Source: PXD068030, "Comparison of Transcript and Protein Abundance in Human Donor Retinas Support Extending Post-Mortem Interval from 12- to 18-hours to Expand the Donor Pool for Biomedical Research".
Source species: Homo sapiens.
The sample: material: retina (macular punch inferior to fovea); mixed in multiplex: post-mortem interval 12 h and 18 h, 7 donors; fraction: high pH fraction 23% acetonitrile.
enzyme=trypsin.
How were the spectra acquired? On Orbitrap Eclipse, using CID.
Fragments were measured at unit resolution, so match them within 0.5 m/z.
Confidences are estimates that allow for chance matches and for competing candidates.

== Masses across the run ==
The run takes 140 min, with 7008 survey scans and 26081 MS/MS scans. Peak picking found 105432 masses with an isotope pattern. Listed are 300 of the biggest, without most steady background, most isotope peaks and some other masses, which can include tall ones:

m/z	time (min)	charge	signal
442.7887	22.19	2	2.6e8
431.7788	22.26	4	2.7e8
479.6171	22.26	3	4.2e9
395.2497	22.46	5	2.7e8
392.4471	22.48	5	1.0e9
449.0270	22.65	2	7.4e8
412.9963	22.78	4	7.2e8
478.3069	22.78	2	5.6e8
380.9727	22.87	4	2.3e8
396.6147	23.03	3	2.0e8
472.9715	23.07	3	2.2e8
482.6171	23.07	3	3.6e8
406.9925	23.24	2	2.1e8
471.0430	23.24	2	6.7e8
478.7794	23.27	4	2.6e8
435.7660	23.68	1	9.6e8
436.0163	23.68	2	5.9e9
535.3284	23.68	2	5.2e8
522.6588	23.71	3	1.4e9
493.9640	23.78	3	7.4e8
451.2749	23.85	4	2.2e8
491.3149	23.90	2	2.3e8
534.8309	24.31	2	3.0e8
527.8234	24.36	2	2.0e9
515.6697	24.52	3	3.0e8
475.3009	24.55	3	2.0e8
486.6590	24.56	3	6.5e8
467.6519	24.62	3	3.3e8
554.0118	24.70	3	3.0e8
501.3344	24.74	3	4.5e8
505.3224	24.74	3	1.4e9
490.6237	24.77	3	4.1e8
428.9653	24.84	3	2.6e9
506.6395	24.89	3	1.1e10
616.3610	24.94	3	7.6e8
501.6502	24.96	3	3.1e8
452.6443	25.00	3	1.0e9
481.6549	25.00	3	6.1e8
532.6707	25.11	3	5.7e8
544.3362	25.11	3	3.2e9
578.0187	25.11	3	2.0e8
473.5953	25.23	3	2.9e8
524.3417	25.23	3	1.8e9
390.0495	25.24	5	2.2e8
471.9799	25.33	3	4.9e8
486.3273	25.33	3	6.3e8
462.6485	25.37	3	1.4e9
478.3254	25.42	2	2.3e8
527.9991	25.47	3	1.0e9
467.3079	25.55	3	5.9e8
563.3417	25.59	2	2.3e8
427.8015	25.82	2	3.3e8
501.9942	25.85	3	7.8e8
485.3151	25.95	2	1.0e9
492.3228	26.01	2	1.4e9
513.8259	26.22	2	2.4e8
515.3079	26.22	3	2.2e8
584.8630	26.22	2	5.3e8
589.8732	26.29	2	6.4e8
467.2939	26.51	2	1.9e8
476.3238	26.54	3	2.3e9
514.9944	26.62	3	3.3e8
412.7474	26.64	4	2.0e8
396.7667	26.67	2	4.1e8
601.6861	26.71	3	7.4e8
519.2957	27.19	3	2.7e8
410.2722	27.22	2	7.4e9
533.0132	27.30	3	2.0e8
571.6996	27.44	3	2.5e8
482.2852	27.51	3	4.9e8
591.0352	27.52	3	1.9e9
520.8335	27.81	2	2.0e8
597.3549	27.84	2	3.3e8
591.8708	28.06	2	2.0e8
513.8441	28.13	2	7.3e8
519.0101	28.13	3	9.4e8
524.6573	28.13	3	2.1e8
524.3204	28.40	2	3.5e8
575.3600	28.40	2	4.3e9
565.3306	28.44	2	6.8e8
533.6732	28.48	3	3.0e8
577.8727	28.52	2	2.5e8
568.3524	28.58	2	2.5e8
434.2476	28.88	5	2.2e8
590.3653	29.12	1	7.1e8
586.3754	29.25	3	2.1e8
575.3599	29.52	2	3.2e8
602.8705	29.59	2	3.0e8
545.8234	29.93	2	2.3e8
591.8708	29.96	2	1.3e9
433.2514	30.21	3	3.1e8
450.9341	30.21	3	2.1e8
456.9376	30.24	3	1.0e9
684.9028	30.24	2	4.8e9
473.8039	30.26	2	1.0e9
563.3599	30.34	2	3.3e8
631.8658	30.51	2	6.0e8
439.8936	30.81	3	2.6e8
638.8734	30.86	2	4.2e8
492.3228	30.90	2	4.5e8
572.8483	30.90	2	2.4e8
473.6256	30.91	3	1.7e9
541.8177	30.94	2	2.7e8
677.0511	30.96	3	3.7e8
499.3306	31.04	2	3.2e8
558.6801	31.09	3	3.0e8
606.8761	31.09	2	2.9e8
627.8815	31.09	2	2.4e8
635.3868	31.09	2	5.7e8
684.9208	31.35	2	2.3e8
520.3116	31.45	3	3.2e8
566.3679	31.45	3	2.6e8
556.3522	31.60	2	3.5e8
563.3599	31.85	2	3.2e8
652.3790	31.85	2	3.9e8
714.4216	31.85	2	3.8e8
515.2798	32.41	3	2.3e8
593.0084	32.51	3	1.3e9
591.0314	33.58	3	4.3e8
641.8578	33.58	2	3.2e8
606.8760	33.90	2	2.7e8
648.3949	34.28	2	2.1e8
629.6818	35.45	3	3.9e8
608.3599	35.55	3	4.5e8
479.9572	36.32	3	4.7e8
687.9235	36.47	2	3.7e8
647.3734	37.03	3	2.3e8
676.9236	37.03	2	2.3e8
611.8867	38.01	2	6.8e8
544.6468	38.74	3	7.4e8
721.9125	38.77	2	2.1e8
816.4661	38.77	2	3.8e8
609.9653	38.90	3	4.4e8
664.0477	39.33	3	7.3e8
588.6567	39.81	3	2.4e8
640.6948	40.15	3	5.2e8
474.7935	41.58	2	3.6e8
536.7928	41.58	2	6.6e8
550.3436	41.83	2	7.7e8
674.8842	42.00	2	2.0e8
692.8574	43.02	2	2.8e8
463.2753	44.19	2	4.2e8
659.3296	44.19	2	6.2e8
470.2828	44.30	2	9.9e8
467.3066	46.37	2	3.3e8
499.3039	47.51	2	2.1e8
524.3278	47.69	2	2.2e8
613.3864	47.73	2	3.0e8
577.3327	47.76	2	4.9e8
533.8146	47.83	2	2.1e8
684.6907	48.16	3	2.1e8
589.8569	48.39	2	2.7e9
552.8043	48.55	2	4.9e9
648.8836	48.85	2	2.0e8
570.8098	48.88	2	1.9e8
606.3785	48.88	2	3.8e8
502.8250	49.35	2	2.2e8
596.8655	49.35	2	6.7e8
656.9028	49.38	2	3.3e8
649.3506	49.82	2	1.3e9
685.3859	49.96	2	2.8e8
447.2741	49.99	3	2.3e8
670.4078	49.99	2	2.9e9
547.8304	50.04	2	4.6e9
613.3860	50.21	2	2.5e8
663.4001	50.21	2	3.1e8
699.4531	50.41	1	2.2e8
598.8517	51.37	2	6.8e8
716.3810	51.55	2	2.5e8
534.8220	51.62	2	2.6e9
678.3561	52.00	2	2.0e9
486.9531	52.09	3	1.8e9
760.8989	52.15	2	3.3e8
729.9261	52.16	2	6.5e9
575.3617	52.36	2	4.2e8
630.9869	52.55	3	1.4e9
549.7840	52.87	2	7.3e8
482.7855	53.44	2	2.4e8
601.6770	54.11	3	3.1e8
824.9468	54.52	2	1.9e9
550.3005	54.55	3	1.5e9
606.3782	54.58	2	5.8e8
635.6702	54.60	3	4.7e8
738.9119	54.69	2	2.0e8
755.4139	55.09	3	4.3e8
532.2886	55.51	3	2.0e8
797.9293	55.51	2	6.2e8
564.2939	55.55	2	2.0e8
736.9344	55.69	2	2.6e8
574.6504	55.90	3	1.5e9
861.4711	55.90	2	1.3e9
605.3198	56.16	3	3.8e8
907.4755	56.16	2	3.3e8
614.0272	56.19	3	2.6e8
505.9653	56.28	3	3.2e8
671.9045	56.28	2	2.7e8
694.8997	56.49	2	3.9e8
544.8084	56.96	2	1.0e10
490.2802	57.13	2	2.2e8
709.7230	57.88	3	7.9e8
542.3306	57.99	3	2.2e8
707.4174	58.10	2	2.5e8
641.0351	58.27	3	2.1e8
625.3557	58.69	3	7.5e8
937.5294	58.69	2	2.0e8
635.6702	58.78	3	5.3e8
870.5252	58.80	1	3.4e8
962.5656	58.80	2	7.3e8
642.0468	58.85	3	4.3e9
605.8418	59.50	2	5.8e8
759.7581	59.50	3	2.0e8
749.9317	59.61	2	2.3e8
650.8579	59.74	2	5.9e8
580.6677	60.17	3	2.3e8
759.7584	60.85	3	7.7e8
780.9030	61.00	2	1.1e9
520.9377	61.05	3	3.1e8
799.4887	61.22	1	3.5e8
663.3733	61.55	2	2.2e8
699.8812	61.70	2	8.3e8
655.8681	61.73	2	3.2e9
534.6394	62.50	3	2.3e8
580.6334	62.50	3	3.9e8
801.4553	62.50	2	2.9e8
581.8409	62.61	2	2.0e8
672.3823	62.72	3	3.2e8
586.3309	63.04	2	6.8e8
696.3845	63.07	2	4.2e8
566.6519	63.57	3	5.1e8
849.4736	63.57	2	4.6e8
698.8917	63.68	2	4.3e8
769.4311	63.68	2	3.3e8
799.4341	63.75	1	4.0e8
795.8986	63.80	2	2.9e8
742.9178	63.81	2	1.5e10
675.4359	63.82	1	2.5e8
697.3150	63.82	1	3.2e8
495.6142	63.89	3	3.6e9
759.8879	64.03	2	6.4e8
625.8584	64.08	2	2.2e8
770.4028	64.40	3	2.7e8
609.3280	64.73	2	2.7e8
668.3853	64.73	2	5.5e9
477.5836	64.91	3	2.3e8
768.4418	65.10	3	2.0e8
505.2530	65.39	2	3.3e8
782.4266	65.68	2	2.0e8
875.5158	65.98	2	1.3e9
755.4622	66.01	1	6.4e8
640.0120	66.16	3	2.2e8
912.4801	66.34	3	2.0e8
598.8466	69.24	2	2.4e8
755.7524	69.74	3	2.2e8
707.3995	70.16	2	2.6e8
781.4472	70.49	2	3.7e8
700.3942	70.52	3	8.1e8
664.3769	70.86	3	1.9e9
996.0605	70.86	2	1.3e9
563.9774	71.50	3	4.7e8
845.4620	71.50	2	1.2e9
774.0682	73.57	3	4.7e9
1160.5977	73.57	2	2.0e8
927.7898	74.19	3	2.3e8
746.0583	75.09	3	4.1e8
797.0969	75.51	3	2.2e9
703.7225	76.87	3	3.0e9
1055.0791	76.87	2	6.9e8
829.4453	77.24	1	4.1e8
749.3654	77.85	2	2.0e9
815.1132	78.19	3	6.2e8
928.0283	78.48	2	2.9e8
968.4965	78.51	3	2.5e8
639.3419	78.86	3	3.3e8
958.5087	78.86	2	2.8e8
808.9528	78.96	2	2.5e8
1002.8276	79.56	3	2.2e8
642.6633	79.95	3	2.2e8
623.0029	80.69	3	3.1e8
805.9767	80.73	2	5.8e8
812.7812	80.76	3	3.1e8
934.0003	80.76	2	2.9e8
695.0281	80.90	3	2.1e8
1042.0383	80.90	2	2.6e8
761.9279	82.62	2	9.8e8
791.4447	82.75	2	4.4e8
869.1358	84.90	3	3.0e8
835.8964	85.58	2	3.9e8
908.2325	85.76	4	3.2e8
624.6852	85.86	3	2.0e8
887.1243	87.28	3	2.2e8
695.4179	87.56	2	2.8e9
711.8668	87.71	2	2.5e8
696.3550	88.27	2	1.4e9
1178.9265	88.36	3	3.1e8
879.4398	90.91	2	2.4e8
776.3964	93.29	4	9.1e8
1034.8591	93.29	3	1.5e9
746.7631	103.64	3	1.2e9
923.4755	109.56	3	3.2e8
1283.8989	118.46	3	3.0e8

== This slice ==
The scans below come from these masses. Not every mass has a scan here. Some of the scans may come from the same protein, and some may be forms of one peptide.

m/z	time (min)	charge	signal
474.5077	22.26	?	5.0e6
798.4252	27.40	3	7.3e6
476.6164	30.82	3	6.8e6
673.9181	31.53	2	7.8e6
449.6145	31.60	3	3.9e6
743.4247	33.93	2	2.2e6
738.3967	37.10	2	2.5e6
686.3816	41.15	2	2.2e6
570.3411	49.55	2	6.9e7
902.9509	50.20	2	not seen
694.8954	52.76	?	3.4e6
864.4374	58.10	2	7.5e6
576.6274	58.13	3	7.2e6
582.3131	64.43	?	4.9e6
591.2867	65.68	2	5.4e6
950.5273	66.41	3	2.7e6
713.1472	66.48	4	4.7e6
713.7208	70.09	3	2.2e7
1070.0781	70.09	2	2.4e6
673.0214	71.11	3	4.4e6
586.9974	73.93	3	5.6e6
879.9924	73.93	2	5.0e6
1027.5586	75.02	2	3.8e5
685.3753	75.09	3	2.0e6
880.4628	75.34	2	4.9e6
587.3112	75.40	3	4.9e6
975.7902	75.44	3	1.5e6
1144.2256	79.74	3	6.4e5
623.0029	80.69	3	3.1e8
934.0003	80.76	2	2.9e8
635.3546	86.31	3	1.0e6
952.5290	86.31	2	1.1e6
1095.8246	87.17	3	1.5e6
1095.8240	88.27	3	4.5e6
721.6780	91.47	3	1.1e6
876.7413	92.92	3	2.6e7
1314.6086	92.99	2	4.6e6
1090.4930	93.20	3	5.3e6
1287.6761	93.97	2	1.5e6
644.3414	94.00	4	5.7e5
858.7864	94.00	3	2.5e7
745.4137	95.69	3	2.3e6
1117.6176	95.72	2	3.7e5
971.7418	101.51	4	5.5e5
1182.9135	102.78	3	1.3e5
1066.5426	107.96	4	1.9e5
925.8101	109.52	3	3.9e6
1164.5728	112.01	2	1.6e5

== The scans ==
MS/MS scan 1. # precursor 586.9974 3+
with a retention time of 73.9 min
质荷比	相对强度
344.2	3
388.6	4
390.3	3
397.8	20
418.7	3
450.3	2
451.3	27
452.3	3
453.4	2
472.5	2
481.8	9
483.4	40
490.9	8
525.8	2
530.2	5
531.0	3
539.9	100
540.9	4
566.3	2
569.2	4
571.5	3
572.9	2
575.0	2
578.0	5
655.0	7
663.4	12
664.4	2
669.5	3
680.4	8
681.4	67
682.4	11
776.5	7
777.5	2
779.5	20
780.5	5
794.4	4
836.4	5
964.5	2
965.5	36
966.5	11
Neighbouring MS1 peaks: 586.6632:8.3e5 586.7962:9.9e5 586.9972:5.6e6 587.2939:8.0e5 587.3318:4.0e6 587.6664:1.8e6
Proposed peptide: (tmtpro)-IDFVGELN(deam)DK(tmtpro)
Reliability: 98%
Other contenders: none found
Fragment assignments:
mz,ion
390.3,a1
397.8,y4++
451.3,y1
452.3,y1 M+1
481.8,y6-H2O++
483.4,b6++
490.9,y6++
539.9,b7++
566.3,y2
655.0,b9++
680.4,b3
681.4,y3
682.4,y3 M+1
776.5,y4-H2O
777.5,y4-H2O M+1
779.5,b4
780.5,b4 M+1
794.4,y4
836.4,b5
965.5,b6
966.5,b6 M+1

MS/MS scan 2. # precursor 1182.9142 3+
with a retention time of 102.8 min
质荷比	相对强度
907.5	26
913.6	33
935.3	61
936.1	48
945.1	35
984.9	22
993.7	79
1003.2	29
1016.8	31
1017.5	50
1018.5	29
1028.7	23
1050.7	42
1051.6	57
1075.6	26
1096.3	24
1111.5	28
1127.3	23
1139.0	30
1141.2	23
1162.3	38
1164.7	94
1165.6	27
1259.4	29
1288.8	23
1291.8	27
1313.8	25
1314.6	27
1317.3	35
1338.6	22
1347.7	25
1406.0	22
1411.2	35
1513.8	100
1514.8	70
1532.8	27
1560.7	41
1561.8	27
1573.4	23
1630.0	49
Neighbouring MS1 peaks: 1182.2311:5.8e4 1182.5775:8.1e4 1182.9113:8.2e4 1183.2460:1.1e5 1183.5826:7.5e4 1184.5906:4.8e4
Proposed peptide: (tmtpro)-AWIADVDEIQN(deam)GDHYPC(cam)LDDLEGLVAVGR at M+1
Reliability: 70%
Other contenders: none of these (confidence 30%)
Fragment assignments:
mz,ion
907.5,y16++
913.6,y9
935.3,b14++
993.7,y18++
1016.8,b15++
1028.7,y10
1075.6,b7
1259.4,b19++
1317.3,b20++
1513.8,y14
1514.8,y14 M+1
1532.8,a11
1560.7,b11
1561.8,b11 M+1

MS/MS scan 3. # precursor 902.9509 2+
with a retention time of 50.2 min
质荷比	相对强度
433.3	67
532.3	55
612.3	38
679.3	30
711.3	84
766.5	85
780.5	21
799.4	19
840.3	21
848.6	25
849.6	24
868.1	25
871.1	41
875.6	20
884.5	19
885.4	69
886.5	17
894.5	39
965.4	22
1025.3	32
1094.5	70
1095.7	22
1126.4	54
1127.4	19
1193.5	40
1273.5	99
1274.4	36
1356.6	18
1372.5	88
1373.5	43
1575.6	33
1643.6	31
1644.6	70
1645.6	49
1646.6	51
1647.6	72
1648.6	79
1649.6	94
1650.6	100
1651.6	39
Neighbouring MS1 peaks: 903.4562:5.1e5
Proposed peptide: (tmtpro)-QVFTNAEVYNC(cam)R
Reliability: 99%
Other contenders: none found
Fragment assignments:
mz,ion
433.3,b1
532.3,b2
612.3,y4
679.3,b3
711.3,y5
780.5,b4
840.3,y6
965.4,b6
1025.3,y8
1094.5,b7
1126.4,y9
1127.4,y9 M+1
1193.5,b8
1273.5,y10
1274.4,y10 M+1
1356.6,b9
1372.5,y11
1373.5,y11 M+1

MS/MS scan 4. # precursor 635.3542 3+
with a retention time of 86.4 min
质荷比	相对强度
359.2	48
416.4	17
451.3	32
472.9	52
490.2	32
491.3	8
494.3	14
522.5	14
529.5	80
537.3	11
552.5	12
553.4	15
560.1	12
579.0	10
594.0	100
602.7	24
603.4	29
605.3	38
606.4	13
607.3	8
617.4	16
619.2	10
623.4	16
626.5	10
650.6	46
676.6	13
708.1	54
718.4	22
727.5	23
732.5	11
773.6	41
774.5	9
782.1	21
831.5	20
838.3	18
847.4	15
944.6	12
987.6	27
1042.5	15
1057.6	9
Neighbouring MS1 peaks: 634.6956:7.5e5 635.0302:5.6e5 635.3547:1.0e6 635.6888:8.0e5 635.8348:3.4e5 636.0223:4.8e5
Proposed peptide: (tmtpro)-AENIVLLELDMPSR
Reliability: 99%
Other contenders: none found
Fragment assignments:
mz,ion
359.2,y3
472.9,b6++
490.2,y4
491.3,y4 M+1
529.5,b7++
537.3,y9++
594.0,b8++
605.3,y5
606.4,y5 M+1
619.2,b3
650.6,b9++
708.1,b10++
718.4,y6
732.5,b4
773.6,b11++
831.5,b5
847.4,y7
944.6,b6
1057.6,b7

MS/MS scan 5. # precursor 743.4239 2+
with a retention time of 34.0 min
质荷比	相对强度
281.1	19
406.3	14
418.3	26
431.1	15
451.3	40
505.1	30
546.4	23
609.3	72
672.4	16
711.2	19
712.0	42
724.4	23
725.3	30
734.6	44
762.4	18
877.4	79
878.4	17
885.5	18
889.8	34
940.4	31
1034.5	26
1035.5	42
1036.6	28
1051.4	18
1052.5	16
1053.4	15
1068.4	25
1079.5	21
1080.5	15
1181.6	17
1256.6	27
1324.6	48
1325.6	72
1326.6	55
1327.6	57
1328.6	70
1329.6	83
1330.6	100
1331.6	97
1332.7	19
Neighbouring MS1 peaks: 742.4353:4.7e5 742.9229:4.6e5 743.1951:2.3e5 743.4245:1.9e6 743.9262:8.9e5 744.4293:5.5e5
Proposed peptide: (tmtpro)-LQSEDSAK(tmtpro)
Reliability: 99%
Other contenders: none found
Fragment assignments:
mz,ion
418.3,b1
451.3,y1
546.4,b2
609.3,y3
724.4,y4
734.6,precursor-H2O++
762.4,b4
877.4,b5
878.4,b5 M+1
940.4,y6
1035.5,b7
1036.6,b7 M+1
1051.4,y7-NH3
1068.4,y7

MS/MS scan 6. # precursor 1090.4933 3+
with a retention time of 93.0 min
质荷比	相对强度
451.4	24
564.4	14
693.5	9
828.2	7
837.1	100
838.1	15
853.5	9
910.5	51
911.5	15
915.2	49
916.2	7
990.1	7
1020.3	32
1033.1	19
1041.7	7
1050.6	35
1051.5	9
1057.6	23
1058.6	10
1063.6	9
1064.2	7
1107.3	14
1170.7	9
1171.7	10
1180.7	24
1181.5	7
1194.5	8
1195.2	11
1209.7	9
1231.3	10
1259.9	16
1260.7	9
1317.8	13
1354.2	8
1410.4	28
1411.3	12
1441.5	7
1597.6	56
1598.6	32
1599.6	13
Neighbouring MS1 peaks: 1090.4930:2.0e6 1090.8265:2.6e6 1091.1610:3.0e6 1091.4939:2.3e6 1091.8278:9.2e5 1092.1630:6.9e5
Proposed peptide: (ac)-MEDSMDMDM(ox)SPLRPQNYLFGC(cam)ELK(tmtpro)
Reliability: 80%
Other contenders: (ac)-MEDSMDM(ox)DMSPLRPQNYLFGC(cam)ELK(tmtpro) (confidence 20%)
Fragment assignments, taking the likeliest candidate:
mz,ion
451.4,y1
564.4,y2
693.5,y3
837.1,y11++
853.5,y4
910.5,y5
911.5,y5 M+1
915.2,y12++
990.1,y22+++
1020.3,y14++
1033.1,y23+++
1041.7,b17-H2O++
1050.6,b17++
1057.6,y6
1058.6,y6 M+1
1063.6,y15++
1107.3,b18++
1170.7,y7
1171.7,b19-H2O++
1180.7,b19++
1194.5,y17++
1231.3,b10
1317.8,y19++
1410.4,b23++
1441.5,b12
1597.6,b13
1598.6,b13 M+1

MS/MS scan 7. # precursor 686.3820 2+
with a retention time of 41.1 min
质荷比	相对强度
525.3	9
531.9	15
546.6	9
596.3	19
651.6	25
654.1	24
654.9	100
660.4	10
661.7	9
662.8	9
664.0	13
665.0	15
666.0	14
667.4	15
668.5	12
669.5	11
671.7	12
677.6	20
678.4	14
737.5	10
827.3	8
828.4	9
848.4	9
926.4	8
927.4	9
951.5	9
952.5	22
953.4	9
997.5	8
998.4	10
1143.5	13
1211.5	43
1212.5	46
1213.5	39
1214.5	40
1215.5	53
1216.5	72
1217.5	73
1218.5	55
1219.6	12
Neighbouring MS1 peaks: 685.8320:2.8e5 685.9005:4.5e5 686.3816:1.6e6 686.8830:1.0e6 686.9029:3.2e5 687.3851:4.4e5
Proposed peptide: (tmtpro)-GYSTNVASLR
Reliability: 90%
Other contenders: none found
Fragment assignments:
mz,ion
525.3,b2
677.6,precursor-H2O++
827.3,b5
926.4,b6
997.5,b7

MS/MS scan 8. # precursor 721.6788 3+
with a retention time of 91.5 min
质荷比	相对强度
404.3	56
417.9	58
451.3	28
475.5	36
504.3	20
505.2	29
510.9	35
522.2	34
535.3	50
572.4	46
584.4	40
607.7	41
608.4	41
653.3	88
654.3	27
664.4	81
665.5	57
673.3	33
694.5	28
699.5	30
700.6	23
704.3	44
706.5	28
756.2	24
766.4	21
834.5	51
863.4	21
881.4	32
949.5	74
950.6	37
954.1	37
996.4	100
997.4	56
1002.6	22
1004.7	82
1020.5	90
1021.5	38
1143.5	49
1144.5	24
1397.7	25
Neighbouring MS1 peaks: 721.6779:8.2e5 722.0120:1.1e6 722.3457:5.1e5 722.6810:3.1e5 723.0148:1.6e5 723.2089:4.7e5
Proposed peptide: (tmtpro)-VMEGLDAFDDLMQHTH
Reliability: 99%
Other contenders: none found
Fragment assignments:
mz,ion
404.3,b1
504.3,y4-H2O
505.2,y4-NH3
522.2,y4
535.3,b2
572.4,y9++
584.4,b8++
607.7,y10++
653.3,y5
654.3,y5 M+1
664.4,b3
699.5,b10++
756.2,b11++
766.4,y6
834.5,b5
863.4,y7-H2O
881.4,y7
949.5,b6
950.6,b6 M+1
954.1,b14++
996.4,y8
997.4,y8 M+1
1002.6,b7-H2O
1004.7,b15++
1020.5,b7
1021.5,b7 M+1
1143.5,y9
1144.5,y9 M+1
1397.7,b10

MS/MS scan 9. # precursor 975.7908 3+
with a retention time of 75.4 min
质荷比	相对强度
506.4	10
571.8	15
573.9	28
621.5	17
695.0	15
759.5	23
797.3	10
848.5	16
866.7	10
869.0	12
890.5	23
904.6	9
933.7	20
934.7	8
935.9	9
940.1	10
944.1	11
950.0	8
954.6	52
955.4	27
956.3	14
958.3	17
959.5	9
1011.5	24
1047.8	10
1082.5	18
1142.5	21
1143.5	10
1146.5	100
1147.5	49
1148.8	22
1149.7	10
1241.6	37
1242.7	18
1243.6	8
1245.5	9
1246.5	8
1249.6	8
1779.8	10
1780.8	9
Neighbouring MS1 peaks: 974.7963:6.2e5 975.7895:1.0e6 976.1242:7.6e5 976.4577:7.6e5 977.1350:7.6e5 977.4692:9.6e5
Proposed peptide: (tmtpro)-DNSNLYMVM(ox)EYVPGGEM(ox)FSHLR
Reliability: 90%
Other contenders: none found
Fragment assignments:
mz,ion
506.4,a2 or b6++
571.8,b7++
573.9,y10++
621.5,b3 or b8++
695.0,b9++
759.5,b10++
848.5,b5
890.5,b12++
958.3,y16++ or b14-H2O++
1011.5,b6
1142.5,b7
1143.5,b7 M+1
1146.5,y10
1147.5,y10 M+1
1241.6,b8
1242.7,b8 M+1
1245.5,y11
1246.5,y11 M+1
1779.8,b12
1780.8,b12 M+1

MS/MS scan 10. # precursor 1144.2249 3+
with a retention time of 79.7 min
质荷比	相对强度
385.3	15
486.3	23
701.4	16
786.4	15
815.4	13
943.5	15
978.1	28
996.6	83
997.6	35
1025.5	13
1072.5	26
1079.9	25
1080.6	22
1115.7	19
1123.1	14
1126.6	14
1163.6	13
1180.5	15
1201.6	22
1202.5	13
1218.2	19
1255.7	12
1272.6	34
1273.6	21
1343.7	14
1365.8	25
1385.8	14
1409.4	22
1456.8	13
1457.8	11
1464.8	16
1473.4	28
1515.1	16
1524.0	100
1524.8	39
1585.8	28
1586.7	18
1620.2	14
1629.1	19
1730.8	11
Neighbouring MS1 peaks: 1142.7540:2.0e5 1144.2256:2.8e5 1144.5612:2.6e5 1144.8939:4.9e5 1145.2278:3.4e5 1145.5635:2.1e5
Proposed peptide: (tmtpro)-YAC(cam)SPLPSYLEGSGC(cam)VIAEEQNSQTPLR
Reliability: 99%
Other contenders: none found
Fragment assignments:
mz,ion
385.3,y3
486.3,y4
701.4,y6
786.4,b4
815.4,y7
943.5,y8
996.6,b6
997.6,b6 M+1
1072.5,y9
1079.9,b17++
1115.7,b18++
1163.6,b8-NH3
1180.5,b8
1201.6,y10
1202.5,y10 M+1
1218.2,y22++
1255.7,y11-NH3
1272.6,y11
1273.6,y11 M+1
1343.7,b9
1365.8,b22++
1385.8,y12
1409.4,b23++
1456.8,b10
1457.8,b10 M+1
1473.4,b24++ or y27-H2O++
1524.0,b25++
1585.8,b11
1586.7,b11 M+1
1629.1,b27++

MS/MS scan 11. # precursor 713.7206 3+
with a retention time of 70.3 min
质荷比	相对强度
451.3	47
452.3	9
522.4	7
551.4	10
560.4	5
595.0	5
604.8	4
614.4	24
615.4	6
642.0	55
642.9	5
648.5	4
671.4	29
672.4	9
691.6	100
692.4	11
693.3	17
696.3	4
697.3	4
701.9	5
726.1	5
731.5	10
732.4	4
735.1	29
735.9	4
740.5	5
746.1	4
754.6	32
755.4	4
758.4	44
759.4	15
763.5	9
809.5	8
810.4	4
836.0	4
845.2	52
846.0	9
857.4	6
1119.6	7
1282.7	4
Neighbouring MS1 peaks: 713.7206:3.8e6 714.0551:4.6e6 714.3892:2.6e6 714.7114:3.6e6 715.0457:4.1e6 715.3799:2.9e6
Proposed peptide: (tmtpro)-VDLVDESGYVSGYK(tmtpro)
Reliability: 99%
Other contenders: none found
Fragment assignments:
mz,ion
451.3,y1
452.3,y1 M+1
551.4,b8-H2O++
560.4,b8++
614.4,y2
615.4,y2 M+1
642.0,b9++
671.4,y3
672.4,y3 M+1
691.6,b10++
726.1,b11-H2O++
731.5,b4
732.4,b4 M+1
735.1,b11++
740.5,y4-H2O
754.6,y11++
758.4,y4
759.4,y4 M+1
763.5,b12++
836.0,b13-H2O++
845.2,b13++
857.4,y5
1119.6,b8
1282.7,b9

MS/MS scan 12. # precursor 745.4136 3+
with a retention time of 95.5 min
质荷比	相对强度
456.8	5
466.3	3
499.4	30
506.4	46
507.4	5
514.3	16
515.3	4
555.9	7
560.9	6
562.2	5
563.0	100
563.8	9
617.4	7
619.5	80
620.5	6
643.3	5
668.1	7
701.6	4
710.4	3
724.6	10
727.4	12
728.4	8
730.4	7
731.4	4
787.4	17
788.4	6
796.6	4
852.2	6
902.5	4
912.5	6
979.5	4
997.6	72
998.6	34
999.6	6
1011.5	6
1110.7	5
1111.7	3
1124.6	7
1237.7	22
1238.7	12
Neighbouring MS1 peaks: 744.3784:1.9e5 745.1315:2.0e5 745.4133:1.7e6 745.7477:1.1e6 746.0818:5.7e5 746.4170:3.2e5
Proposed peptide: (tmtpro)-DSYIEVLLPLGSEPELR
Reliability: 99%
Other contenders: none found
Fragment assignments:
mz,ion
499.4,y9++
506.4,b6++
514.3,y4
515.3,y4 M+1
555.9,y10++
563.0,b7++
619.5,b8++
643.3,y5
668.1,b9++
724.6,b10++
730.4,y6
731.4,y6 M+1
787.4,y7
788.4,y7 M+1
796.6,b12++
852.2,b13-H2O++
912.5,b5
979.5,y9-H2O
997.6,y9
998.6,y9 M+1
1011.5,b6
1110.7,y10
1111.7,y10 M+1
1124.6,b7
1237.7,b8
1238.7,b8 M+1

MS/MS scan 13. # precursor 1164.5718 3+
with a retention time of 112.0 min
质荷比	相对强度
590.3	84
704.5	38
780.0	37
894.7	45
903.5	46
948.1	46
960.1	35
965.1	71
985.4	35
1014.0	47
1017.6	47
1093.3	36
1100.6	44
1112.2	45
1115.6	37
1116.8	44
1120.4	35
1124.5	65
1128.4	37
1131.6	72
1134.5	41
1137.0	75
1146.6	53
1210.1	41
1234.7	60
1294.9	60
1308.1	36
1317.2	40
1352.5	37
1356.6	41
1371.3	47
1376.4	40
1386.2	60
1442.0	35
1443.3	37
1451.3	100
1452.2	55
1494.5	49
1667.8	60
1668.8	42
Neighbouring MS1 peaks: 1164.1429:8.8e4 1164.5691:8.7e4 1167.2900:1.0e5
Proposed peptide: unassigned

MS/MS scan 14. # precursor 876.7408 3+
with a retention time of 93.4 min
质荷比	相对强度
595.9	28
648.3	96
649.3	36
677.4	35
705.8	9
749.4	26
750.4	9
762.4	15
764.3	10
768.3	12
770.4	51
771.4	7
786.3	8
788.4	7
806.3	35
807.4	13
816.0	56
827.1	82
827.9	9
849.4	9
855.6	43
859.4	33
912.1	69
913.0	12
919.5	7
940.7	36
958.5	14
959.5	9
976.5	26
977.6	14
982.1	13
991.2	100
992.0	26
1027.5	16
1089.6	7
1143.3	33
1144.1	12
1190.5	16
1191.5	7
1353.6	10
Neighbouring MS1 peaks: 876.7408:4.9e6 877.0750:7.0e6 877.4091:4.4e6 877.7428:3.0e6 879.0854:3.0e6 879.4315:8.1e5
Proposed peptide: (tmtpro)-NYMDAQYYGEIGIGTPPQC(cam)F
Reliability: 99%
Other contenders: none found
Fragment assignments:
mz,ion
595.9,b7++
648.3,y5
649.3,y5 M+1
677.4,b8++
705.8,b9++
749.4,y6
750.4,y6 M+1
770.4,b10++
788.4,y7-H2O
806.3,y7
807.4,y7 M+1
827.1,b11++
855.6,b12++
912.1,b13++
919.5,y8
940.7,b14++
958.5,y9-H2O or y17++
976.5,y9
977.6,y9 M+1
982.1,b15-H2O++
991.2,b15++
1027.5,b6
1089.6,y10
1143.3,b18-H2O++
1190.5,b7
1191.5,b7 M+1
1353.6,b8

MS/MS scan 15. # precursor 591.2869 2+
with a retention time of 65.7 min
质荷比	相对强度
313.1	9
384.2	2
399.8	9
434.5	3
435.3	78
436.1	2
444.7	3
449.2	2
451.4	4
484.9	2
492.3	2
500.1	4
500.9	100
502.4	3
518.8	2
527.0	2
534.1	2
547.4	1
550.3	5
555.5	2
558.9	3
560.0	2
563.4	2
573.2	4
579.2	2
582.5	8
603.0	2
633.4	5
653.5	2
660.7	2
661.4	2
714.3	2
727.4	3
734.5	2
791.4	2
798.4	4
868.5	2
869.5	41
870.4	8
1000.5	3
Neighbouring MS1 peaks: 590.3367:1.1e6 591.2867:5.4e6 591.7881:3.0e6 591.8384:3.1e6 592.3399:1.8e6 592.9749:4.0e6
Proposed peptide: (tmtpro)-YMGAAAMY
Reliability: 99%
Other contenders: none found
Fragment assignments:
mz,ion
313.1,y2
384.2,y3
582.5,precursor-H2O++
727.4,b4
798.4,b5
869.5,b6
870.4,b6 M+1
1000.5,b7

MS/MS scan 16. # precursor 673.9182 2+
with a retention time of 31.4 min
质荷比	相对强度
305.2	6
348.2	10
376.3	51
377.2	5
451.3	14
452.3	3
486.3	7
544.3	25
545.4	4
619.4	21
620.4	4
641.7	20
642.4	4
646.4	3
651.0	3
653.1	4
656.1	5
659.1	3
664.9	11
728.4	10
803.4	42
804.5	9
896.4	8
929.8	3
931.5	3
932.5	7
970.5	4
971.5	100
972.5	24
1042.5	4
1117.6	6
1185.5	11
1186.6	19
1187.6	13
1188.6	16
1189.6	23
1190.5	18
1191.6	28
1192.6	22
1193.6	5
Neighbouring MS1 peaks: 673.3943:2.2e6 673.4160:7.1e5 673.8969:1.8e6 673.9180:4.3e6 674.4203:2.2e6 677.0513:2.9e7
Proposed peptide: (tmtpro)-APAPSPAK(tmtpro)
Reliability: 98%
Other contenders: none found
Fragment assignments:
mz,ion
348.2,a1
376.3,b1
377.2,b1 M+1
451.3,y1
452.3,y1 M+1
486.3,y7++
544.3,b3
545.4,b3 M+1
619.4,y3
620.4,y3 M+1
664.9,precursor-H2O++
728.4,b5
803.4,y5
804.5,y5 M+1
896.4,b7
971.5,y7
972.5,y7 M+1

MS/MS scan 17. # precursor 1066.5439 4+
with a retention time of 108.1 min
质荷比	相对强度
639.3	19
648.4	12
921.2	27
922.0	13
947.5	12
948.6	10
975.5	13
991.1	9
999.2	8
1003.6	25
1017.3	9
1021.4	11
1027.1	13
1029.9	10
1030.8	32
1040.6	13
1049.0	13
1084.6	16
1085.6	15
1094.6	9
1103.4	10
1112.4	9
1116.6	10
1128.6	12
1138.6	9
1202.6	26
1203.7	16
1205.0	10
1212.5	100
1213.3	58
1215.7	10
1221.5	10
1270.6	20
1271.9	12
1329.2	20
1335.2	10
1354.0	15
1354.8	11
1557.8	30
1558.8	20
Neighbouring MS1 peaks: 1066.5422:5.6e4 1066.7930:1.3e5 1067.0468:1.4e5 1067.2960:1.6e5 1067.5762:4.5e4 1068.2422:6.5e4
Proposed peptide: (tmtpro)-VWLEDPASPEEPGEPAPVPPGFGAVYGEPDLVLEVSGR
Reliability: 60%
Other contenders: none of these (confidence 40%)
Fragment assignments:
mz,ion
947.5,b5
1084.6,y10
1128.6,y22++
1202.6,b8
1203.7,b8 M+1
1212.5,y24++
1270.6,y12
1354.0,y27++
1557.8,b11
1558.8,b11 M+1

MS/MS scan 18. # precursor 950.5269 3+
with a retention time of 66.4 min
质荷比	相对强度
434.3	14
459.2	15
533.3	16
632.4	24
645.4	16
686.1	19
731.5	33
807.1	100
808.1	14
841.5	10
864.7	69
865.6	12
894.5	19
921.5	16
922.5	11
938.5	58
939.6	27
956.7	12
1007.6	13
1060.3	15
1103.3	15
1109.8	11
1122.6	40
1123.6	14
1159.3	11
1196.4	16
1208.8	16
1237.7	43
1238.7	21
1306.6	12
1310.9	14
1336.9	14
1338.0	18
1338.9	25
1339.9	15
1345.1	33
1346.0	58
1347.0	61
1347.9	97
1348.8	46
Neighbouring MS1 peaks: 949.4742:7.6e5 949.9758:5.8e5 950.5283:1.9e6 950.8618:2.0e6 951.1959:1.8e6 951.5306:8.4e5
Proposed peptide: (tmtpro)-EVVVYLDDNQK(tmtpro)PPVGEGLNR
Reliability: 99%
Other contenders: none found
Fragment assignments:
mz,ion
434.3,b1
459.2,y4
533.3,b2
632.4,b3
645.4,y6
686.1,y10++
731.5,b4
807.1,y12++
841.5,y8
864.7,y13++
894.5,b5
921.5,y9-NH3
922.5,y9-NH3 M+1
938.5,y9
939.6,y9 M+1
956.7,b11++
1007.6,b6
1060.3,y16++
1103.3,b14++
1109.8,y17++
1122.6,b7
1123.6,b7 M+1
1159.3,y18++
1196.4,b16++
1208.8,y19++
1237.7,b8
1238.7,b8 M+1

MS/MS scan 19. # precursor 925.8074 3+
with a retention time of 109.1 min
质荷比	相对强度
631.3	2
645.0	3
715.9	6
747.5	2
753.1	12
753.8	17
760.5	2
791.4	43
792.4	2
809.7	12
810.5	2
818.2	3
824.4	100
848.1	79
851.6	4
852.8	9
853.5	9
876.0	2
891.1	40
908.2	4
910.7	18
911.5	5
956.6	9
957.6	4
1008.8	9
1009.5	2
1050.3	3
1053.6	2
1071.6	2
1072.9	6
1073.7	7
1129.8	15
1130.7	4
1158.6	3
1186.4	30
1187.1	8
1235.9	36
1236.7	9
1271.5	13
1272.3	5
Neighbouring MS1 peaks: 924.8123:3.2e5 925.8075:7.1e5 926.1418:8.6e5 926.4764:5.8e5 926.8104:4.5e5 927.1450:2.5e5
Proposed peptide: (tmtpro)-SWVPHTFESELSDPVELLVAES
Reliability: 99%
Other contenders: none found
Fragment assignments:
mz,ion
631.3,y6
645.0,b8++
753.1,b10++
809.7,b11++
852.8,b12++
910.7,b13++
956.6,y9
957.6,y9 M+1
1008.8,b15++
1050.3,y19++
1071.6,y10
1072.9,b16++
1129.8,b17++
1158.6,y11
1186.4,b18++
1235.9,b19++
1271.5,b20++ or y12

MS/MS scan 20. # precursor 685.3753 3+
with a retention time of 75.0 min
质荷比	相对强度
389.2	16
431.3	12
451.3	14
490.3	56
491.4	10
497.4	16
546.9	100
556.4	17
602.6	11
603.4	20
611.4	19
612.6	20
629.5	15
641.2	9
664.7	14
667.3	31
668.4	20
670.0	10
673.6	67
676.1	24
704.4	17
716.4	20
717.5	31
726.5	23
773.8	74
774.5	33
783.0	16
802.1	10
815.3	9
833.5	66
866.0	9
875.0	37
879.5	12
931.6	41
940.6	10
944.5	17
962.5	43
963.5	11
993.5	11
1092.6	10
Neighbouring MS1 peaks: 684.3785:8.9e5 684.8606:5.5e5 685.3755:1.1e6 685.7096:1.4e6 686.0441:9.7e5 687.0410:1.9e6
Proposed peptide: (tmtpro)-VGPASYNVEETLTTLR
Reliability: 99%
Other contenders: none found
Fragment assignments:
mz,ion
389.2,y3
490.3,y4
491.4,y4 M+1
497.4,b7++
546.9,b8++
602.6,b9-H2O++
603.4,y5
611.4,b4-H2O or b9++
629.5,b4
670.0,y11++
676.1,b10++
704.4,y6
716.4,b5
717.5,b11-H2O++
726.5,b11++
773.8,b12-H2O++
783.0,b12++
833.5,y7
875.0,b14-H2O++
879.5,b6
931.6,b15-H2O++
940.6,b15++
944.5,y8-H2O
962.5,y8
963.5,y8 M+1
993.5,b7
1092.6,b8

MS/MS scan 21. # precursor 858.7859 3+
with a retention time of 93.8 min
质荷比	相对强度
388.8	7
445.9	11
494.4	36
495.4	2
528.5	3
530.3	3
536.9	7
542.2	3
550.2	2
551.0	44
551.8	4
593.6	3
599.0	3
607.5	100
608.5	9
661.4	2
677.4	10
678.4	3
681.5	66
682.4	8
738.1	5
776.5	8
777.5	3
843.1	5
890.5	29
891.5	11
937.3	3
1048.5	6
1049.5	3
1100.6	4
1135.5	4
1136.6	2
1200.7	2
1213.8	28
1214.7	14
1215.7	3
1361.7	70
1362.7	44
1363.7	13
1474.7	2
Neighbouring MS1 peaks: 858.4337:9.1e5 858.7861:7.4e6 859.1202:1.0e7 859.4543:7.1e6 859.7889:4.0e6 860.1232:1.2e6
Proposed peptide: (tmtpro)-GPAFVNPLIPESPEEEELFR
Reliability: 90%
Other contenders: none found
Fragment assignments:
mz,ion
388.8,b5++
445.9,b6++
494.4,b7++
530.3,b3
551.0,b8++
607.5,b9++
677.4,b4
678.4,b4 M+1
681.5,y11++
738.1,y12++
776.5,b5
777.5,b5 M+1
843.1,y14++
890.5,b6
891.5,b6 M+1
1048.5,y8
1100.6,b8
1135.5,y9
1136.6,y9 M+1
1213.8,b9
1214.7,b9 M+1
1361.7,y11
1362.7,y11 M+1
1474.7,y12

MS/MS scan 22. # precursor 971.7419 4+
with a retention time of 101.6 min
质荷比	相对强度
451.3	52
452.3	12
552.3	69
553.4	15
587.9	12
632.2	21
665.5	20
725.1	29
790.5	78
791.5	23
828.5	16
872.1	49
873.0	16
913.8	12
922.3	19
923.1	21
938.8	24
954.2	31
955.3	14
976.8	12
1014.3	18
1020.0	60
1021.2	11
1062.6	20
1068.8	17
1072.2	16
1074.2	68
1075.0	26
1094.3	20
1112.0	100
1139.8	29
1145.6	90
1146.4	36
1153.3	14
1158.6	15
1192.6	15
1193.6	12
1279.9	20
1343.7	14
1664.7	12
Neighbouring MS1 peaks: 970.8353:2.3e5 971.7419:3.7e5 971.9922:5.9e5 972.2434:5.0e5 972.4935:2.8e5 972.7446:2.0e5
Proposed peptide: (tmtpro)-NTELEDSVQQMYTTNQEQLQEIEYLTK(tmtpro)
Reliability: 90%
Other contenders: none found
Fragment assignments:
mz,ion
451.3,y1
452.3,y1 M+1
552.3,y2
553.4,y2 M+1
632.2,b3-NH3
665.5,y3
725.1,b10++
790.5,b11++
828.5,y4
872.1,b12++
913.8,y12++ or b13-H2O++
922.3,b13++
1021.2,y14++ or b15-H2O++
1062.6,y15-H2O++
1094.3,b16++
1153.3,y16++
1158.6,b17++
1192.6,b8
1193.6,b8 M+1

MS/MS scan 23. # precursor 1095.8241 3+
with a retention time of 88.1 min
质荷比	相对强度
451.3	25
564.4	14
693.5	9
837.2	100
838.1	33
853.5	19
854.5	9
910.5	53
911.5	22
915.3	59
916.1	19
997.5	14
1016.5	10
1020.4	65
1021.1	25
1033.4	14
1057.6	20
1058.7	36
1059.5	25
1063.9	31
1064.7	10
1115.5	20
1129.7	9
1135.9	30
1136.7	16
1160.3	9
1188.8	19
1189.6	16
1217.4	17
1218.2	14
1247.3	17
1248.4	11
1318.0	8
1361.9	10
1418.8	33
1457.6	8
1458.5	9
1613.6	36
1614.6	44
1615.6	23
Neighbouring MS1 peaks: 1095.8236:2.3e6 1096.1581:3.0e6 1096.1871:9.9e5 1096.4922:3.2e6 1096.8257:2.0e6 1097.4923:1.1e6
Proposed peptide: (ac)-MEDSM(ox)DMDM(ox)SPLRPQNYLFGC(cam)ELK(tmtpro)
Reliability: 30%
Other contenders: (ac)-MEDSM(ox)DM(ox)DMSPLRPQNYLFGC(cam)ELK(tmtpro) (confidence 25%); (ac)-MEDSMDM(ox)DM(ox)SPLRPQNYLFGC(cam)ELK(tmtpro) (confidence 15%); (ac)-M(ox)EDSMDMDM(ox)SPLRPQNYLFGC(cam)ELK(tmtpro) (confidence 10%); none of these (confidence 20%)
Fragment assignments, taking the likeliest candidate:
mz,ion
451.3,y1
564.4,y2
693.5,y3
837.2,y11++
853.5,y4
854.5,y4 M+1
910.5,y5
911.5,y5 M+1
915.3,y12++
1020.4,y14++
1057.6,y6
1058.7,b17++
1063.9,y15++
1160.3,b9
1188.8,b19++
1217.4,b20++
1247.3,b10
1248.4,b10 M+1
1318.0,y19++
1361.9,b22++
1457.6,b12
1458.5,b12 M+1
1613.6,b13
1614.6,b13 M+1

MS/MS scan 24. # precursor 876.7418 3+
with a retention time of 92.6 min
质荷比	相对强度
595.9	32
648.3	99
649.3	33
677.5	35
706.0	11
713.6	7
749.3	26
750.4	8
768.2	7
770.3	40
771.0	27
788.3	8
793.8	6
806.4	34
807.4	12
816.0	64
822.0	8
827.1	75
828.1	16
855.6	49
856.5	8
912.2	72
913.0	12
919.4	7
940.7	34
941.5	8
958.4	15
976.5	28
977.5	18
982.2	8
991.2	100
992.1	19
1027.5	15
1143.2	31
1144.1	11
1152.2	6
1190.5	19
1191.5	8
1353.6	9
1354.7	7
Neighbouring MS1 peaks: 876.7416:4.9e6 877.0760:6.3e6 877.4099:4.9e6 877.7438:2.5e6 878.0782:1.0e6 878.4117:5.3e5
The same precursor as scan 14. Shared peaks include scan 14's b13++, b14++, b15++, y5, y6, y7, y8 and y9.
Proposed peptide: (tmtpro)-NYMDAQYYGEIGIGTPPQC(cam)F
Reliability: 99%
Other contenders: none found
Fragment assignments:
mz,ion
595.9,b7++
648.3,y5
649.3,y5 M+1
677.5,b8++
706.0,b9++
713.6,b3
749.3,y6
750.4,y6 M+1
770.3,b10++
788.3,y7-H2O
806.4,y7
807.4,y7 M+1
827.1,b11++
855.6,b12++
912.2,b13++
919.4,y8
940.7,b14++
958.4,y9-H2O
976.5,y9
977.5,y9 M+1
982.2,b15-H2O++
991.2,b15++
1027.5,b6
1143.2,b18-H2O++
1152.2,b18++
1190.5,b7
1191.5,b7 M+1
1353.6,b8
1354.7,b8 M+1

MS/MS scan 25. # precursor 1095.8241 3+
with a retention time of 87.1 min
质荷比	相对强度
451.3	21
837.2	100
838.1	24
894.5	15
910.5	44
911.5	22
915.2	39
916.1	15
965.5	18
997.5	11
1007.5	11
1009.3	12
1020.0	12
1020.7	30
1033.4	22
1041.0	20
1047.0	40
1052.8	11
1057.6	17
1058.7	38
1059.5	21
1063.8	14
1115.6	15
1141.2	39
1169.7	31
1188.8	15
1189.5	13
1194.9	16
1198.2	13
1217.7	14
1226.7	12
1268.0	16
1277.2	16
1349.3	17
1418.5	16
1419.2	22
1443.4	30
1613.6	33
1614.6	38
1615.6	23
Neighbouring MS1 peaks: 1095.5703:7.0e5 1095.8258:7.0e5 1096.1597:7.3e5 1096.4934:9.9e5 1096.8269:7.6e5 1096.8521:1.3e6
Proposed peptide: (ac)-MEDSMDM(ox)DM(ox)SPLRPQNYLFGC(cam)ELK(tmtpro)
Reliability: 50%
Other contenders: (ac)-MEDSM(ox)DMDM(ox)SPLRPQNYLFGC(cam)ELK(tmtpro) (confidence 15%); (ac)-M(ox)EDSMDMDM(ox)SPLRPQNYLFGC(cam)ELK(tmtpro) (confidence 10%); (ac)-MEDSM(ox)DM(ox)DMSPLRPQNYLFGC(cam)ELK(tmtpro) (confidence 5%); none of these (confidence 20%)
Fragment assignments, taking the likeliest candidate:
mz,ion
451.3,y1
837.2,y11++
910.5,y5
911.5,y5 M+1
915.2,y12++
1020.0,y14++
1057.6,y6
1058.7,b17++
1063.8,y15++
1188.8,b19++
1194.9,y17++
1268.0,y18++
1418.5,b23++
1613.6,b13
1614.6,b13 M+1

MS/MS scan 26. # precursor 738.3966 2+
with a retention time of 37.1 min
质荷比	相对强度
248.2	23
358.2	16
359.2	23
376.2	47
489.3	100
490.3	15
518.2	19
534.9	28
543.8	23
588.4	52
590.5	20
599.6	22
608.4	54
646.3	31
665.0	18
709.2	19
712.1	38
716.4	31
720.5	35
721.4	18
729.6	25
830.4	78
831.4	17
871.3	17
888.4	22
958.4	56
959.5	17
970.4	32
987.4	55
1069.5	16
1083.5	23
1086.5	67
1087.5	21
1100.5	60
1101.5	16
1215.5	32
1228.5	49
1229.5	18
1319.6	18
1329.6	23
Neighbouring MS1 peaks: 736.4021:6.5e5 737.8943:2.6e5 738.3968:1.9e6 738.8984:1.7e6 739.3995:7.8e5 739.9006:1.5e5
Proposed peptide: (tmtpro)-AAAAAVEAAAPMGA
Reliability: 65%
Other contenders: none of these (confidence 35%)
Fragment assignments:
mz,ion
376.2,b1
518.2,b3
588.4,y7
729.6,precursor-H2O++
888.4,b7
958.4,y11
1083.5,b10-H2O
1100.5,y13
1329.6,b12

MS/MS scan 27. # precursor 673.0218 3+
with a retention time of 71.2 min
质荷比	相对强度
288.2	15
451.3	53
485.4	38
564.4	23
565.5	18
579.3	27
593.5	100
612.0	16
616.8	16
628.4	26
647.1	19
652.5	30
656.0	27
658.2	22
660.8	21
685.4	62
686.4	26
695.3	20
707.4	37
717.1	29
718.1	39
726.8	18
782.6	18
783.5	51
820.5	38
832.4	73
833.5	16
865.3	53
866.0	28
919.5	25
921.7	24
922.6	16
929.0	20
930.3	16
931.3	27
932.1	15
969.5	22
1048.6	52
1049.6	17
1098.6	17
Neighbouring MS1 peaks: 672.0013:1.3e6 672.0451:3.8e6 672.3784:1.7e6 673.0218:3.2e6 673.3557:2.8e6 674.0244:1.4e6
Proposed peptide: (tmtpro)-C(cam)LELVEHFGPNELR
Reliability: 99%
Other contenders: none found
Fragment assignments:
mz,ion
288.2,y2
485.4,y8++
593.5,b7++
628.4,y5
647.1,y11-H2O++
656.0,y11++
685.4,y6
686.4,y6 M+1
695.3,b9++
707.4,b3
820.5,b4
832.4,y7
833.5,y7 M+1
865.3,b12++
919.5,b5
969.5,y8
1048.6,b6
1049.6,b6 M+1
1098.6,y9

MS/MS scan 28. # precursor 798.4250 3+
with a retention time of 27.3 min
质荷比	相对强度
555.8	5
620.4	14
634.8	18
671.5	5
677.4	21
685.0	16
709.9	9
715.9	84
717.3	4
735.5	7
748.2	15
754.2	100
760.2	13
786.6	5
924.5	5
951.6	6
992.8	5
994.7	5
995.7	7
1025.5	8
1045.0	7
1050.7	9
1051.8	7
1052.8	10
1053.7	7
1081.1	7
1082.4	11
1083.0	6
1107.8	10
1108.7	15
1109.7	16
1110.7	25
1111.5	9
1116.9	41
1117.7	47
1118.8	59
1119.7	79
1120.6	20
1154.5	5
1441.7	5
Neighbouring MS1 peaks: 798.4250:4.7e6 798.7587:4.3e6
Proposed peptide: (tmtpro)-K(tmtpro)NTGTEETK(tmtpro)QDDD
Reliability: 90%
Other contenders: none found
Fragment assignments:
mz,ion
555.8,b5++
620.4,b6++
634.8,b9+++
677.4,b10+++
685.0,b7++
715.9,b11+++
735.5,b8++
754.2,b12+++
924.5,y5
951.6,b9++
1025.5,y6
1110.7,b5
1111.5,b5 M+1
1154.5,y7
1441.7,y10

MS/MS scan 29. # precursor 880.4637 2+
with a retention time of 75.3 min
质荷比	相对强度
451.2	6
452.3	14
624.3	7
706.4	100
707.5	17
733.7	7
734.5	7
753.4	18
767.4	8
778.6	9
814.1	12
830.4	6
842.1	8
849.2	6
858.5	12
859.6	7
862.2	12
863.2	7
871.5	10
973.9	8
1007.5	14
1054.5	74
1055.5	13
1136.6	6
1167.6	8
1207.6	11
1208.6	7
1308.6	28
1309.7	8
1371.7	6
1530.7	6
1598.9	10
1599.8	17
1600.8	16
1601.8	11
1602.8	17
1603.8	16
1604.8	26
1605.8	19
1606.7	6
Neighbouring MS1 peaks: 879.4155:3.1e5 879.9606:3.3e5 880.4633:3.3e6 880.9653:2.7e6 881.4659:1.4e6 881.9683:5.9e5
Proposed peptide: (tmtpro)-FTAEEGDLGFTLR
Reliability: 99%
Other contenders: none found
Fragment assignments:
mz,ion
452.3,b1
624.3,b3
706.4,y6
707.5,y6 M+1
753.4,b4
871.5,precursor-H2O++
1007.5,y9
1054.5,b7
1055.5,b7 M+1
1136.6,y10
1167.6,b8
1207.6,y11
1208.6,y11 M+1
1308.6,y12
1309.7,y12 M+1
1371.7,b10

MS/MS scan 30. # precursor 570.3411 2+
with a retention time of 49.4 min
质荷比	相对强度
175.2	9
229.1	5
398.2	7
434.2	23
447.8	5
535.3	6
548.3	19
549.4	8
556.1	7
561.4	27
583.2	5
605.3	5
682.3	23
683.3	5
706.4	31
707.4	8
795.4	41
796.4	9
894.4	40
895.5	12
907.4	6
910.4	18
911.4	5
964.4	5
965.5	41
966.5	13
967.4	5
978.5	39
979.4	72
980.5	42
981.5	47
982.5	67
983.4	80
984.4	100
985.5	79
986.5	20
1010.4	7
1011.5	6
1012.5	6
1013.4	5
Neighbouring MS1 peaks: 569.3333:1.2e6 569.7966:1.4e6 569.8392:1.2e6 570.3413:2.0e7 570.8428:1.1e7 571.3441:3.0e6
Proposed peptide: (tmtpro)-ETFLVAR
Reliability: 99%
Other contenders: none found
Fragment assignments:
mz,ion
175.2,y1
229.1,y2-NH3
434.2,b1
535.3,b2
561.4,precursor-H2O++
605.3,y5
682.3,b3
683.3,b3 M+1
706.4,y6
707.4,y6 M+1
795.4,b4
796.4,b4 M+1
894.4,b5
895.5,b5 M+1
965.5,b6
966.5,b6 M+1

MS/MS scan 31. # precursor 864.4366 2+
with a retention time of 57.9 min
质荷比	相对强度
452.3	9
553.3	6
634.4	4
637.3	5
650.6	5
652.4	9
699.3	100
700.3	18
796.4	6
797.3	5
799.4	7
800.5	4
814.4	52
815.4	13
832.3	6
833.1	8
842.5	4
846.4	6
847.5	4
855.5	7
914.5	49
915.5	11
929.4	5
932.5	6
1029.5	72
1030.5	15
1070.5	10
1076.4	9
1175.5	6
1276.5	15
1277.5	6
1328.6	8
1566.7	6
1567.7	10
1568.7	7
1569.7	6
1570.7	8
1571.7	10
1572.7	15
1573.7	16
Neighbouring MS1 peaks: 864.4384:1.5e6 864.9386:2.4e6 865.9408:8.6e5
Proposed peptide: (tmtpro)-FTVFDN(deam)GQNPQR
Reliability: 98%
Other contenders: none found
Fragment assignments:
mz,ion
452.3,b1
553.3,b2
634.4,b3-H2O
652.4,b3
699.3,y6
700.3,y6 M+1
796.4,y7-H2O
799.4,b4
800.5,b4 M+1
814.4,y7
815.4,y7 M+1
855.5,precursor-H2O++
914.5,b5
915.5,b5 M+1
929.4,y8
1029.5,b6
1030.5,b6 M+1
1076.4,y9
1175.5,y10
1276.5,y11
1277.5,y11 M+1
1328.6,b9

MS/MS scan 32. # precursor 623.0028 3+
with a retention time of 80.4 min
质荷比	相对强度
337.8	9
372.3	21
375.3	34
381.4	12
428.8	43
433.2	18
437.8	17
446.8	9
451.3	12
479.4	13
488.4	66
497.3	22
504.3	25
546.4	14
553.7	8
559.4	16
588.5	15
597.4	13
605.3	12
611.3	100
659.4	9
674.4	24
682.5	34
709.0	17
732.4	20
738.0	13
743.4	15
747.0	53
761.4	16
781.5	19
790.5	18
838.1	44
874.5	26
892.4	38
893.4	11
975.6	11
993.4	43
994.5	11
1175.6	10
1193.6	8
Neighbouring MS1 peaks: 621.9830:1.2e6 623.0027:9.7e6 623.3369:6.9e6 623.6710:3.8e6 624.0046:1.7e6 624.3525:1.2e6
Proposed peptide: (tmtpro)-QLQSLTC(cam)DLESLR
Reliability: 99%
Other contenders: none found
Fragment assignments:
mz,ion
375.3,y3
381.4,b4++
433.2,b1
437.8,y7-H2O++ or b5++
446.8,y7++
479.4,b6-H2O++
488.4,b6++
497.3,y8++
504.3,y4
546.4,b2
553.7,y9++
559.4,b7-H2O++
588.5,y10-H2O++
597.4,y10++
674.4,b3
682.5,b9++
709.0,y12-H2O++
732.4,y6
738.0,b10-H2O++
743.4,b4-H2O
747.0,b10++
761.4,b4
781.5,b11-H2O++
790.5,b11++
838.1,b12-H2O++
874.5,b5
892.4,y7
893.4,y7 M+1
975.6,b6
993.4,y8
994.5,y8 M+1
1175.6,y10-H2O
1193.6,y10

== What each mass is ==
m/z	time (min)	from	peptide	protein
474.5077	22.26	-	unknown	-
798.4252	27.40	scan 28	(tmtpro)-K(tmtpro)NTGTEETK(tmtpro)QDDD	GUCY1B1
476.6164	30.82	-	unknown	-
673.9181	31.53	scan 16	(tmtpro)-APAPSPAK(tmtpro)	PALM
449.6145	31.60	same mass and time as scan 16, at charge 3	(tmtpro)-APAPSPAK(tmtpro)	PALM
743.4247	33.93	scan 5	(tmtpro)-LQSEDSAK(tmtpro)	BAZ1B
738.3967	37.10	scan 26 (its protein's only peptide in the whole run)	(tmtpro)-AAAAAVEAAAPMGA (uncertain)	MMS19, if the peptide is right (rests on one peptide)
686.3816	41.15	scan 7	(tmtpro)-GYSTNVASLR	TULP1
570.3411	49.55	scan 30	(tmtpro)-ETFLVAR	TULP1
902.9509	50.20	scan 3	(tmtpro)-QVFTNAEVYNC(cam)R	BAZ1B
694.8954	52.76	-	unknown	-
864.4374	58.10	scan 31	(tmtpro)-FTVFDN(deam)GQNPQR	TULP1
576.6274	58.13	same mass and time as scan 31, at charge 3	(tmtpro)-FTVFDN(deam)GQNPQR	TULP1
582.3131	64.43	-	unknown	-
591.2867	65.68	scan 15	(tmtpro)-YMGAAAMY	PTGES2
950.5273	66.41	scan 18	(tmtpro)-EVVVYLDDNQK(tmtpro)PPVGEGLNR	NUP98
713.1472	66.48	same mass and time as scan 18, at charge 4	(tmtpro)-EVVVYLDDNQK(tmtpro)PPVGEGLNR	NUP98
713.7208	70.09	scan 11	(tmtpro)-VDLVDESGYVSGYK(tmtpro)	TPPP
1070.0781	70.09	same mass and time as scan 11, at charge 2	(tmtpro)-VDLVDESGYVSGYK(tmtpro)	TPPP
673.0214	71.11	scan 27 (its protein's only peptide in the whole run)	(tmtpro)-C(cam)LELVEHFGPNELR	TBRG4 (rests on one peptide)
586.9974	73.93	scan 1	(tmtpro)-IDFVGELN(deam)DK(tmtpro)	NPEPPS (or a close relative)
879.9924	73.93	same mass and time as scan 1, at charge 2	(tmtpro)-IDFVGELN(deam)DK(tmtpro)	NPEPPS (or a close relative)
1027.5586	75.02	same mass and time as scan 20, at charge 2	(tmtpro)-VGPASYNVEETLTTLR	KIF3B
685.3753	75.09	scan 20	(tmtpro)-VGPASYNVEETLTTLR	KIF3B
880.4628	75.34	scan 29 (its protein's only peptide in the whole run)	(tmtpro)-FTAEEGDLGFTLR	RHPN2P1 (or a close relative) (rests on one peptide)
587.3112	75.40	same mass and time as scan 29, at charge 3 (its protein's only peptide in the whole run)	(tmtpro)-FTAEEGDLGFTLR	RHPN2P1 (or a close relative) (rests on one peptide)
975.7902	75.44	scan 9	(tmtpro)-DNSNLYMVM(ox)EYVPGGEM(ox)FSHLR	PRKACA (or a close relative)
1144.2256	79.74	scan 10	(tmtpro)-YAC(cam)SPLPSYLEGSGC(cam)VIAEEQNSQTPLR	NUP98
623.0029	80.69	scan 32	(tmtpro)-QLQSLTC(cam)DLESLR	GFAP
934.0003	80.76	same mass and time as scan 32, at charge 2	(tmtpro)-QLQSLTC(cam)DLESLR	GFAP
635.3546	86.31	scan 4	(tmtpro)-AENIVLLELDMPSR	KIF3B
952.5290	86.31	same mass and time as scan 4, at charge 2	(tmtpro)-AENIVLLELDMPSR	KIF3B
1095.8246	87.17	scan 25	(ac)-MEDSMDM(ox)DM(ox)SPLRPQNYLFGC(cam)ELK(tmtpro) (only a guess)	NPM1, if the peptide is right
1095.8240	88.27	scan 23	(ac)-MEDSM(ox)DMDM(ox)SPLRPQNYLFGC(cam)ELK(tmtpro) (site uncertain)	NPM1
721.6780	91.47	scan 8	(tmtpro)-VMEGLDAFDDLMQHTH	PTGES2
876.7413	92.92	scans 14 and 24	(tmtpro)-NYMDAQYYGEIGIGTPPQC(cam)F	CTSD
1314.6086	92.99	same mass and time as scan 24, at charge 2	(tmtpro)-NYMDAQYYGEIGIGTPPQC(cam)F	CTSD
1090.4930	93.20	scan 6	(ac)-MEDSMDMDM(ox)SPLRPQNYLFGC(cam)ELK(tmtpro) (site uncertain)	NPM1
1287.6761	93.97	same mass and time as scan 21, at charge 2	(tmtpro)-GPAFVNPLIPESPEEEELFR	ACOT9
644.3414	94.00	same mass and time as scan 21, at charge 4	(tmtpro)-GPAFVNPLIPESPEEEELFR	ACOT9
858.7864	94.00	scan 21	(tmtpro)-GPAFVNPLIPESPEEEELFR	ACOT9
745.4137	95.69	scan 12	(tmtpro)-DSYIEVLLPLGSEPELR	ACOT9
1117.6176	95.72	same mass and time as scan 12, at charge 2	(tmtpro)-DSYIEVLLPLGSEPELR	ACOT9
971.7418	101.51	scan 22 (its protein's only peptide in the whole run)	(tmtpro)-NTELEDSVQQMYTTNQEQLQEIEYLTK(tmtpro)	CDR2 (rests on one peptide)
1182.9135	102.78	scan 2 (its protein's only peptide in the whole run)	(tmtpro)-AWIADVDEIQN(deam)GDHYPC(cam)LDDLEGLVAVGR at M+1 (uncertain)	KDM5C (or a close relative), if the peptide is right (rests on one peptide)
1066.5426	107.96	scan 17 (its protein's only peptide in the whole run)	(tmtpro)-VWLEDPASPEEPGEPAPVPPGFGAVYGEPDLVLEVSGR (uncertain)	KBTBD11, if the peptide is right (rests on one peptide)
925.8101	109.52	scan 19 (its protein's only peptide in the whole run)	(tmtpro)-SWVPHTFESELSDPVELLVAES	A1BG (rests on one peptide)
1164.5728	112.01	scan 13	unknown	-

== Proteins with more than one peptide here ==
- Scans 3 and 5: 2 peptides of Tyrosine-protein kinase BAZ1B (BAZ1B, Q9UIG0). These scans cover residues 1122-1129 and 1410-1421 of its 1483 residues.
- Scans 4 and 20: 2 peptides of Kinesin-like protein KIF3B (KIF3B, O15066). These scans cover residues 317-332 and 657-670 of its 747 residues.
- Scans 7, 30 and 31: 3 peptides of Tubby-related protein 1 (TULP1, O00294). These scans cover residues 104-110 and 379-400 of its 542 residues.
- Scans 8 and 15: 2 peptides of Prostaglandin E synthase 2 (PTGES2, Q9H7Z7). These scans cover residues 280-287 and 343-358 of its 377 residues.
- Scans 10 and 18: 2 peptides of Nuclear pore complex protein Nup98-Nup96 (NUP98, P52948). These scans cover residues 798-817 and 1462-1489 of its 1817 residues.
- Scans 12 and 21: 2 peptides of Acyl-coenzyme A thioesterase 9, mitochondrial (ACOT9, Q9Y305). These scans cover residues 85-101 and 212-231 of its 439 residues.